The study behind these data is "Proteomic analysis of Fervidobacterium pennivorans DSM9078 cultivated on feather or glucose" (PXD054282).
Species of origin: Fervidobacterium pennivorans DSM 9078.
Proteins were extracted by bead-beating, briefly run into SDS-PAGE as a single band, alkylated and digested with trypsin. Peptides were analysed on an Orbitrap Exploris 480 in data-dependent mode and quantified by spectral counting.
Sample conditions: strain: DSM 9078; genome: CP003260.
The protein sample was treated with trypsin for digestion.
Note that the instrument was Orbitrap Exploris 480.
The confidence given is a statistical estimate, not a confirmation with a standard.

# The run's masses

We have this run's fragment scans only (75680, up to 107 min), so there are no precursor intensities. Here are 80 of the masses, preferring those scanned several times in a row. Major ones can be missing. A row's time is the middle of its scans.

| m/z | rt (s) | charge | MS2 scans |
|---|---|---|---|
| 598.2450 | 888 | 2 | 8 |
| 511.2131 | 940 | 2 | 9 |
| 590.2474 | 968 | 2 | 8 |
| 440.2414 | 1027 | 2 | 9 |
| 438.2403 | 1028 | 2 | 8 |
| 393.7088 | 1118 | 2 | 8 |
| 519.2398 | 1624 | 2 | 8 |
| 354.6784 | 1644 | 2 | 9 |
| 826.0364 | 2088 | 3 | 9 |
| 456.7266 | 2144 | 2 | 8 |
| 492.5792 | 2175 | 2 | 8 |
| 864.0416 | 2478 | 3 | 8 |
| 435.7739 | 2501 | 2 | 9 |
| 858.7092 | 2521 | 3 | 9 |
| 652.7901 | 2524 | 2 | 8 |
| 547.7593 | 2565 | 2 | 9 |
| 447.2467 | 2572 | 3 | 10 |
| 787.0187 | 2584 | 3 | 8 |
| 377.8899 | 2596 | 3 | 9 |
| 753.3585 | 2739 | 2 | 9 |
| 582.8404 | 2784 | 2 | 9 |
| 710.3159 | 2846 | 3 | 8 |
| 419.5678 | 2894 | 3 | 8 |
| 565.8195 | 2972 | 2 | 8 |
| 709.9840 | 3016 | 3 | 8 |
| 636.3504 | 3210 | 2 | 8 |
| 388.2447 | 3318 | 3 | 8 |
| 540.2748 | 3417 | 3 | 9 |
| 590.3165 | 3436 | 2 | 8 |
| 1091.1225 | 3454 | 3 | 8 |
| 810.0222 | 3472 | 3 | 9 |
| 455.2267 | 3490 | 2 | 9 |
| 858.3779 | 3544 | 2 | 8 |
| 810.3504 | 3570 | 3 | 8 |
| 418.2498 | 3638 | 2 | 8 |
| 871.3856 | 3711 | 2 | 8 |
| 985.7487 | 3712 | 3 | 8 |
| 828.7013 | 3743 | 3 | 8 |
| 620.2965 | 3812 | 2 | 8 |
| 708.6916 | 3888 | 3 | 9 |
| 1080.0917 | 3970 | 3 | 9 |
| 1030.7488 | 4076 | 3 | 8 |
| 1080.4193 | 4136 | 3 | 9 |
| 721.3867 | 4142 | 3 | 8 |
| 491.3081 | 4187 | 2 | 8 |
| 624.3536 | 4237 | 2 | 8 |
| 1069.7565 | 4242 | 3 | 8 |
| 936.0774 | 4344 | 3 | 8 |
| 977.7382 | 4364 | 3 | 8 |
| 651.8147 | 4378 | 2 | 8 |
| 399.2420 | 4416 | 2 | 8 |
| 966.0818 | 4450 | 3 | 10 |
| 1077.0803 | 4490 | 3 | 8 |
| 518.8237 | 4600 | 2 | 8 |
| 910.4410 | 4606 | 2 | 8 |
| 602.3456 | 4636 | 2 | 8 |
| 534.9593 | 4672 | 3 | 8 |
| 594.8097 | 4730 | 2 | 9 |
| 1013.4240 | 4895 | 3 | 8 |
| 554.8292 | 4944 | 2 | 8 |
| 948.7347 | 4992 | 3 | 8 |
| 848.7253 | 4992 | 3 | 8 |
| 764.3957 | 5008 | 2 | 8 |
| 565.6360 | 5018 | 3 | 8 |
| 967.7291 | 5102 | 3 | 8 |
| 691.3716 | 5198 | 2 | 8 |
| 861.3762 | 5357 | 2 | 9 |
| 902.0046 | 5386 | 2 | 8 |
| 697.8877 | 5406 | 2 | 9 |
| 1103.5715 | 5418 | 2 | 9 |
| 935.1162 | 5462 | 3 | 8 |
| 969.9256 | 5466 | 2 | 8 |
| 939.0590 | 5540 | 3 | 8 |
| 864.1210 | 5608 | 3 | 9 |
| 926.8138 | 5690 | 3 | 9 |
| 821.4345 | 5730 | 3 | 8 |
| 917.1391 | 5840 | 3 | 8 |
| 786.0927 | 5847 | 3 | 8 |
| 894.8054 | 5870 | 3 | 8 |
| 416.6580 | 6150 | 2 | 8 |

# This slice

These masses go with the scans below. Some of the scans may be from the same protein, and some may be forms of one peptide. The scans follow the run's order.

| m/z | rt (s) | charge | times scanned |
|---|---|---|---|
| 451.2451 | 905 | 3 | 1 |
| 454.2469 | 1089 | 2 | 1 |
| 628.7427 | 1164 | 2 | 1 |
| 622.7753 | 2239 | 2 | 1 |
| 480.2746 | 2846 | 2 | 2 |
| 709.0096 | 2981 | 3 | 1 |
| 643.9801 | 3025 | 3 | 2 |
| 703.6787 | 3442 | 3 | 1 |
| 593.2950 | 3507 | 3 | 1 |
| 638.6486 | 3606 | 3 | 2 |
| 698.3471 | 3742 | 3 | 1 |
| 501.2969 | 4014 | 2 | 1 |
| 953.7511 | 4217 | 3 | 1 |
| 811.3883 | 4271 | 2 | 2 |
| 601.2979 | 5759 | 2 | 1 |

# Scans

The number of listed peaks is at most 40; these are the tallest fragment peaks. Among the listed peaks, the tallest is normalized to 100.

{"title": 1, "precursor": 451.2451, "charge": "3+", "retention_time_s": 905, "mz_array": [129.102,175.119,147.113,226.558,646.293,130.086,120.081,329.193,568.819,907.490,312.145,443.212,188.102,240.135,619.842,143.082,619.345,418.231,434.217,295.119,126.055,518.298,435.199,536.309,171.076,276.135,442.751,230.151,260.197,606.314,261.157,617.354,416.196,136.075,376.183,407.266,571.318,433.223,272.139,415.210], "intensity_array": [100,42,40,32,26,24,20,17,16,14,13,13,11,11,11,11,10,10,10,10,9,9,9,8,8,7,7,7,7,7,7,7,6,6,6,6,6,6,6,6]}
Top candidate: NTTKENKEFLK
Estimated probability: 0.99
Not ruled out: none in contention
Protein: Phosphoesterase (Ferpe_0263, H9UA66)
Identified fragments:
120.081 immonium F
129.102 y1-H2O
130.086 y1-NH3
147.113 y1
188.102 a2
260.197 y2
407.266 y3
518.298 y8++
536.309 y4
568.819 y9++
619.345 y10++
619.842 y10++ M+1
907.490 y7

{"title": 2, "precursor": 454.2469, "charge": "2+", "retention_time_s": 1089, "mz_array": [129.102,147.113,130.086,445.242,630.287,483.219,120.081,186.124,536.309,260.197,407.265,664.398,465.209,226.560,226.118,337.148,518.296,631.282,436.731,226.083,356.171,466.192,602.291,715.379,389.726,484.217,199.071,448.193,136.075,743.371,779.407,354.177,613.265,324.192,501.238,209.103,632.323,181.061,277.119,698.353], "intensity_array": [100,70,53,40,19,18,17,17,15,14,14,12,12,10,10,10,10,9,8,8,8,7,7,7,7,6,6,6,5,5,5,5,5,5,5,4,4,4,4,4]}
Compared with scan 1, the neutral mass is about 444.23 Da lighter. Recurring here: scan 1's y1, y2, y3 and y4.
Top candidate: ENKEFLK
Estimated probability: 0.99
Not ruled out: none in contention
Protein: Phosphoesterase (Ferpe_0263, H9UA66)
Identified fragments:
120.081 immonium F
129.102 y1-H2O
130.086 y1-NH3
147.113 y1
226.083 b2-H2O
260.197 y2
277.119 internal-EF
324.192 y5-NH3++
354.177 b3-H2O
389.726 y6++
407.265 y3
445.242 prec-H2O++
483.219 b4-H2O
518.296 y4-H2O
536.309 y4
630.287 b5-H2O
664.398 y5
743.371 b6-H2O

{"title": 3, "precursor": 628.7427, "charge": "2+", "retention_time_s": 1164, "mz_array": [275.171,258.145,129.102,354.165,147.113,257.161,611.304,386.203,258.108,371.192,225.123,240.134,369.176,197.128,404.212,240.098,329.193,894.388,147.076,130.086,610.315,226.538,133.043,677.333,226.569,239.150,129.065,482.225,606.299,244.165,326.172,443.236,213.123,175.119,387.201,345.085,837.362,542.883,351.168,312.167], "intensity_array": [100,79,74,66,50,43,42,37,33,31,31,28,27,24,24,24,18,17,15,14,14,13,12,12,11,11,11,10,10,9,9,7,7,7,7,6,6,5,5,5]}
Top candidate: DSC[+57.0215]GC[+57.0215]AYNPGR
Estimated probability: 0.90
Not ruled out: none in contention
Protein: Phosphoesterase (Ferpe_0263, H9UA66)
Identified fragments:
133.043 immonium C(cam)
175.119 y1
312.167 y3-NH3
329.193 y3
345.085 b3-H2O
443.236 y4
606.299 y5
677.333 y6
837.362 y7
894.388 y8

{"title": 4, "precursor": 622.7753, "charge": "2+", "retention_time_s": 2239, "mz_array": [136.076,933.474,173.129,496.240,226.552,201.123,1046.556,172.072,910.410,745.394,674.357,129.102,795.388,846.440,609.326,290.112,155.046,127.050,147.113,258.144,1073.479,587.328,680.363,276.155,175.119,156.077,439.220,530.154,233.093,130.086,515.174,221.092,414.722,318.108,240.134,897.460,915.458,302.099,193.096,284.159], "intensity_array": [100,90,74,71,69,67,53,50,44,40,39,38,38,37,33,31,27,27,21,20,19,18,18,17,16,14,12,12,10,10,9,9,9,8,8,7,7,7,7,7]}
Top candidate: GNYDDAIGYEK
Estimated probability: 0.99
Not ruled out: none in contention
Protein: Phosphoesterase (Ferpe_0263, H9UA66)
Identified fragments:
129.102 y1-H2O
130.086 y1-NH3
136.076 immonium Y
147.113 y1
155.046 b2-NH3
172.072 b2
193.096 internal-GY-CO
221.092 internal-GY
258.144 y2-H2O
276.155 y2
302.099 internal-DDA
318.108 b3-NH3
439.220 y3
496.240 y4
609.326 y5
680.363 y6
795.388 y7
910.410 y8
1073.479 y9

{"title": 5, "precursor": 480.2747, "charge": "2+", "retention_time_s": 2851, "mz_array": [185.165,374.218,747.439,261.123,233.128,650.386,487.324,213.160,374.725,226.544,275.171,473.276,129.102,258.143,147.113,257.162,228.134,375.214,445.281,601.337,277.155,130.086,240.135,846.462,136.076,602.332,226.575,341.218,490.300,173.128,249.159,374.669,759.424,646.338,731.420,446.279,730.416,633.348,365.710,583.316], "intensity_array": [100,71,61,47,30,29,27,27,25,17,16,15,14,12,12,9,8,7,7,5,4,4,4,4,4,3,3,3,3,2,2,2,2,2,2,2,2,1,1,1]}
Top candidate: LSIEAEGLK
Estimated probability: 0.90
Not ruled out: none in contention
Protein: Phosphoesterase (Ferpe_0263, H9UA66)
Identified fragments:
129.102 y1-H2O
130.086 y1-NH3
147.113 y1
173.128 a2
646.338 y6
759.424 y7
846.462 y8

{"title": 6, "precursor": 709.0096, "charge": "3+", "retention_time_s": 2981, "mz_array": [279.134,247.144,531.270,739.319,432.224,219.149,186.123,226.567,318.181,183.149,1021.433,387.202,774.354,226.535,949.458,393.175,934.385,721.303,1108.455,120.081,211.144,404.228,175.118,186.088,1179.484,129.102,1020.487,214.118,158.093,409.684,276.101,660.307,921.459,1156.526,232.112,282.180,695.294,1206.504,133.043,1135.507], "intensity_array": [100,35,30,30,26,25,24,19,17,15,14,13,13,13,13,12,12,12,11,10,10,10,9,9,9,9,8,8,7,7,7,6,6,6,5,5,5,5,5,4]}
Top candidate: NVEEDIIINGHTHLM[+15.9949]M[+15.9949]AR
Estimated probability: 0.60
Not ruled out: other, probability 0.40
Protein: Phosphoesterase (Ferpe_0263, H9UA66), if the peptide is right
Identified fragments:
158.093 y1-NH3
175.118 y1
186.123 a2
214.118 b2

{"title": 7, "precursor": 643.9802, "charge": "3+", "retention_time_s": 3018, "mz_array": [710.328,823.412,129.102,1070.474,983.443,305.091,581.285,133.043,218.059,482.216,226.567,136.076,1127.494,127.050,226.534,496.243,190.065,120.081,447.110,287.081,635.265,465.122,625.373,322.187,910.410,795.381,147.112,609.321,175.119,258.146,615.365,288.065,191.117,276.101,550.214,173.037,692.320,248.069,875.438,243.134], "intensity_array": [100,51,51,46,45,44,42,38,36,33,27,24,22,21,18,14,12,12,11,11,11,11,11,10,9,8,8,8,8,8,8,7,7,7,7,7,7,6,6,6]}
Relative to scan 4, the neutral mass is about 685.38 Da heavier. Recurring here: that scan's y1, y4, y5, y7 and y8.
Top candidate: KIPTVM[+15.9949]GNYDDAIGYEK
Estimated probability: 0.90
Not ruled out: none in contention
Protein: Phosphoesterase (Ferpe_0263, H9UA66)
Identified fragments:
129.102 y1-H2O
136.076 immonium Y
147.112 y1
258.146 y2-H2O
496.243 y4
609.321 y5
795.381 y7
910.410 y8

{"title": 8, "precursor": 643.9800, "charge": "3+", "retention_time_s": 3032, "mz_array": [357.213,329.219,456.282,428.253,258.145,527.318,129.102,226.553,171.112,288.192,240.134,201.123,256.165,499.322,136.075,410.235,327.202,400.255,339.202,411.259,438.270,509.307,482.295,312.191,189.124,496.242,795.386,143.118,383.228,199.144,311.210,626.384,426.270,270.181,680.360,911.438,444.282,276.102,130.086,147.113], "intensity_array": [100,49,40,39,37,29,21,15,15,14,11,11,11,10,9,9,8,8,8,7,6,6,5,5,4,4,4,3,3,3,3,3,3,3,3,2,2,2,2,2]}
The same precursor as scan 7 and at about the same time. Shared peaks include scan 7's y1, y4 and y7.
Top candidate: KIPTVM[+15.9949]GNYDDAIGYEK
Estimated probability: 0.90
Not ruled out: none in contention
Protein: Phosphoesterase (Ferpe_0263, H9UA66)
Identified fragments:
129.102 y1-H2O
130.086 y1-NH3
136.075 immonium Y
147.113 y1
258.145 y2-H2O
270.181 b5++
496.242 y4
680.360 y6
795.386 y7

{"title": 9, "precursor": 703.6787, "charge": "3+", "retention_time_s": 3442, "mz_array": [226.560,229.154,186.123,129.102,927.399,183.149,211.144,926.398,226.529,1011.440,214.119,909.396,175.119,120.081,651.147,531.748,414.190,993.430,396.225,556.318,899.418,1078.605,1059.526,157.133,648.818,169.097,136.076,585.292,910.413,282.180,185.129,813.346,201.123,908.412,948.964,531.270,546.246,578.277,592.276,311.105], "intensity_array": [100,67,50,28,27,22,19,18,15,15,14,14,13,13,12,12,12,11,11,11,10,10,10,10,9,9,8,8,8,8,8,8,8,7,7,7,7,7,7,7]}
Top candidate: NVEEDIIINGHTHLM[+15.9949]MAR
Estimated probability: 0.40
Not ruled out: NVEEDIIINGHTHLMM[+15.9949]AR, probability 0.20; other, probability 0.40
Protein: Phosphoesterase (Ferpe_0263, H9UA66), if the peptide is right
Identified fragments, assuming the first:
175.119 y1
186.123 a2
214.119 b2
592.276 y10++
648.818 y11++

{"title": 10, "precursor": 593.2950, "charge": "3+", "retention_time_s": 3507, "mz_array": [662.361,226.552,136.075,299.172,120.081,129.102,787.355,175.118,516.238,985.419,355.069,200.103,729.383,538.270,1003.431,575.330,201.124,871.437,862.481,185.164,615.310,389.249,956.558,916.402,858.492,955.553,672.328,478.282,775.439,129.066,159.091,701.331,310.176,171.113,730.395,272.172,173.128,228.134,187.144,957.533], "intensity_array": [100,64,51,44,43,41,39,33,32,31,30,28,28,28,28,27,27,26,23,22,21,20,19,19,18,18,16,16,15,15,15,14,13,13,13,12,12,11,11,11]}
Top candidate: RETEVGDESISWTIR
Estimated probability: 0.99
Not ruled out: none in contention
Protein: Phosphoesterase (Ferpe_0263, H9UA66)
Identified fragments:
159.091 immonium W
175.118 y1
389.249 y3
516.238 b4
575.330 y4
615.310 b5
662.361 y5
672.328 b6
775.439 y6
787.355 b7
862.481 y7
916.402 b8
985.419 b9-H2O
1003.431 b9

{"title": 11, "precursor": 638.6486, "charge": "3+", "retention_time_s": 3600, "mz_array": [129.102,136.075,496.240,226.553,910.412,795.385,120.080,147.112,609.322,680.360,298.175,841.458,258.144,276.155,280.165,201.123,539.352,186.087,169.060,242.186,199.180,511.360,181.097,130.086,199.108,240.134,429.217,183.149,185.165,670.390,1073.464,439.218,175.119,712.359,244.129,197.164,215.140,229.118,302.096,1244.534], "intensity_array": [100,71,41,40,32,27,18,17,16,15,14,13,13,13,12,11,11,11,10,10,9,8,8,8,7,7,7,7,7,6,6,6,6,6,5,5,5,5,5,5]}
Relative to scan 8, this peptide measures about 15.99 Da lighter. The peaks in common include scan 8's y1, y4, y6 and y7.
Top candidate: KIPTVMGNYDDAIGYEK
Estimated probability: 0.99
Not ruled out: none in contention
Protein: Phosphoesterase (Ferpe_0263, H9UA66)
Identified fragments:
129.102 y1-H2O
130.086 y1-NH3
136.075 immonium Y
147.112 y1
181.097 internal-PT-H2O
199.108 internal-PT
201.123 internal-TV
242.186 b2
258.144 y2-H2O
276.155 y2
280.165 internal-PTV-H2O
298.175 internal-PTV
302.096 internal-DDA
429.217 internal-PTVM
439.218 y3
496.240 y4
511.360 a5
539.352 b5
609.322 y5
670.390 b6
680.360 y6
795.385 y7
841.458 b8
910.412 y8
1073.464 y9
1244.534 y11

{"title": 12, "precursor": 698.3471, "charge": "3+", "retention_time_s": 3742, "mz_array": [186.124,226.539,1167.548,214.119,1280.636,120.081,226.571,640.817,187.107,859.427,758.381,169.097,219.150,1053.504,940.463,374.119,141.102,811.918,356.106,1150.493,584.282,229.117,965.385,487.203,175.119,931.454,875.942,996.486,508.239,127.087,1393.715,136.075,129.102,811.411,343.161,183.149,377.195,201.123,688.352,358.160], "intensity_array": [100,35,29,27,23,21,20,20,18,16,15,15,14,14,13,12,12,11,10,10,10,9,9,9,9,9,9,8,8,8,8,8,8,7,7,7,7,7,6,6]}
Top candidate: NVEEDIIINGHTHLMMAR
Estimated probability: 0.99
Not ruled out: none in contention
Protein: Phosphoesterase (Ferpe_0263, H9UA66)
Identified fragments:
175.119 y1
186.124 a2
201.123 internal-VE-CO
214.119 b2
229.117 internal-VE
343.161 b3
356.106 internal-EED-H2O
358.160 internal-VEE
374.119 internal-EED
377.195 y3
487.203 internal-EEDI
508.239 y4
584.282 y10++
640.817 y11++
688.352 y12-H2O++
758.381 y6
811.411 y14++
811.918 y14++ M+1
859.427 y7
875.942 y15++
931.454 y16-H2O++
940.463 y16++
996.486 y8
1053.504 y9
1167.548 y10
1280.636 y11
1393.715 y12

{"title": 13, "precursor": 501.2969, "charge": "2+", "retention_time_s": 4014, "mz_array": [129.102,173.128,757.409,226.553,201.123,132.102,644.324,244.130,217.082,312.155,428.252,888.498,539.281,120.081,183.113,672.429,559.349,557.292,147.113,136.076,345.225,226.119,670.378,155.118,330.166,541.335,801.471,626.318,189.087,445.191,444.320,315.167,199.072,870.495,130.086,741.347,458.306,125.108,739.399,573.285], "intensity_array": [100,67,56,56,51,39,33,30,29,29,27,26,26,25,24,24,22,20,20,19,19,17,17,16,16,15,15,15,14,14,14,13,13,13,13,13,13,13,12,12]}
Top candidate: LSIEIEGLK
Estimated probability: 0.75
Not ruled out: LSEIIEGLK, probability 0.05; other, probability 0.20
Protein: a variant or close relative of Phosphoesterase (Ferpe_0263, H9UA66), if the peptide is right
Identified fragments, assuming the first:
129.102 y1-H2O
130.086 y1-NH3
147.113 y1
173.128 a2
183.113 b2-H2O
201.123 b2
312.155 internal-SIE-H2O
330.166 internal-SIE
428.252 y4-H2O
541.335 y5-H2O
559.349 y5
670.378 y6-H2O
801.471 y7
870.495 y8-H2O
888.498 y8

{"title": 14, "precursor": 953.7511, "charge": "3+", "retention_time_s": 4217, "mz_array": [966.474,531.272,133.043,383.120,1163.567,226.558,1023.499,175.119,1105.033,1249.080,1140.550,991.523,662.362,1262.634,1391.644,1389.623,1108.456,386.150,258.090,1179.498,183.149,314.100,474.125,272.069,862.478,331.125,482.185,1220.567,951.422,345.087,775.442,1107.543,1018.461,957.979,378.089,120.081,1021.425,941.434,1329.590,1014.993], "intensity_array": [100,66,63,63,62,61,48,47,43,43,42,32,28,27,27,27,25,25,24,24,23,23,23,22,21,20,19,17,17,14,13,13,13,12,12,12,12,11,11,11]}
Compared with scan 10, this peptide measures about 1081.37 Da heavier. Shared peaks include scan 10's y1, y5, y6 and y7.
Top candidate: DSC[+57.0215]GC[+57.0215]AYNPGRETEVGDESISWTIR
Estimated probability: 0.99
Not ruled out: none in contention
Protein: Phosphoesterase (Ferpe_0263, H9UA66)
Identified fragments:
133.043 immonium C(cam)
175.119 y1
345.087 b3-H2O
378.089 internal-C[+57.0215]GC[+57.0215]
662.362 y5
775.442 y6
862.478 y7
966.474 y17++
991.523 y8
1014.993 y18-NH3++
1023.499 y18++
1105.033 y19++
1140.550 y20++
1163.567 y10
1220.567 y21++
1249.080 y22++
1262.634 y11

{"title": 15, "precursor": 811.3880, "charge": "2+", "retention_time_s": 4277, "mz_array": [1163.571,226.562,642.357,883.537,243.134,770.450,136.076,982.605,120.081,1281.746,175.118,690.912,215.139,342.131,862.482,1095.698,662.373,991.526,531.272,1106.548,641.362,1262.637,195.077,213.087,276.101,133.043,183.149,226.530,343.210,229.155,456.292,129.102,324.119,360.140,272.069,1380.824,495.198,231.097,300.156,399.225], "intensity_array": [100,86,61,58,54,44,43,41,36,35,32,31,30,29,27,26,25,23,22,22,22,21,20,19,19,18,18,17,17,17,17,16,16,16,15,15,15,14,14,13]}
Compared with scan 10, this peptide measures about 156.10 Da lighter. Shared peaks include scan 10's y1 and y7. Moved by the same mass: scan 10's b4 to 360.140 (b3 here).
Top candidate: ETEVGDESISWTIR
Estimated probability: 0.99
Not ruled out: none in contention
Protein: Phosphoesterase (Ferpe_0263, H9UA66)
Identified fragments:
175.118 y1
213.087 b2-H2O
231.097 b2
342.131 b3-H2O
360.140 b3
862.482 y7
991.526 y8
1106.548 y9
1163.571 y10
1262.637 y11

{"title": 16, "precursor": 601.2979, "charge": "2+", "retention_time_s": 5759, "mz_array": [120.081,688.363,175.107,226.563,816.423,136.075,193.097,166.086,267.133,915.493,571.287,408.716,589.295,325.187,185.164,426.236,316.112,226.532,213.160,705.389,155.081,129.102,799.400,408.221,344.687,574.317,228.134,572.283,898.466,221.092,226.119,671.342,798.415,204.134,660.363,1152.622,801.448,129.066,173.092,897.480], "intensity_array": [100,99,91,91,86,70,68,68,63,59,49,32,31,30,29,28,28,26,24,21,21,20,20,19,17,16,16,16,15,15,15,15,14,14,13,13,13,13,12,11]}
Top candidate: unassigned

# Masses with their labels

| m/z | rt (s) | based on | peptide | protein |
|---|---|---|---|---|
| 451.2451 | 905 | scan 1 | NTTKENKEFLK | Phosphoesterase (H9UA66) |
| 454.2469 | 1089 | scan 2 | ENKEFLK | Phosphoesterase (H9UA66) |
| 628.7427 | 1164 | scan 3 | DSC[+57.0215]GC[+57.0215]AYNPGR | Phosphoesterase (H9UA66) |
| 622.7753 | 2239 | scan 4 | GNYDDAIGYEK | Phosphoesterase (H9UA66) |
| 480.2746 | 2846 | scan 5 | LSIEAEGLK | Phosphoesterase (H9UA66) |
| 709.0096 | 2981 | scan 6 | NVEEDIIINGHTHLM[+15.9949]M[+15.9949]AR (uncertain) | Phosphoesterase (H9UA66), if the peptide is right |
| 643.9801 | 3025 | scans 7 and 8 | KIPTVM[+15.9949]GNYDDAIGYEK | Phosphoesterase (H9UA66) |
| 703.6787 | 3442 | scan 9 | NVEEDIIINGHTHLM[+15.9949]MAR (only a guess) | Phosphoesterase (H9UA66), if the peptide is right |
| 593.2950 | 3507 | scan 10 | RETEVGDESISWTIR | Phosphoesterase (H9UA66) |
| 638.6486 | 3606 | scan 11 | KIPTVMGNYDDAIGYEK | Phosphoesterase (H9UA66) |
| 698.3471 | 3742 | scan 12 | NVEEDIIINGHTHLMMAR | Phosphoesterase (H9UA66) |
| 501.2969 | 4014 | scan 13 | LSIEIEGLK (uncertain) | a variant or close relative of Phosphoesterase (H9UA66), if the peptide is right |
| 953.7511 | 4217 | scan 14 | DSC[+57.0215]GC[+57.0215]AYNPGRETEVGDESISWTIR | Phosphoesterase (H9UA66) |
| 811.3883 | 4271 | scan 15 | ETEVGDESISWTIR | Phosphoesterase (H9UA66) |
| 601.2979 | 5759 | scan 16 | unknown | - |

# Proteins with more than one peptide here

- Scans 1, 2, 3, 4, 5, 7, 8, 10, 11, 12, 14 and 15: 10 peptides of Phosphoesterase (Ferpe_0263, H9UA66). These scans cover residues 56-108, 114-122 and 153-170 of its 267 residues. Scans 6, 9 and 13 may belong here too.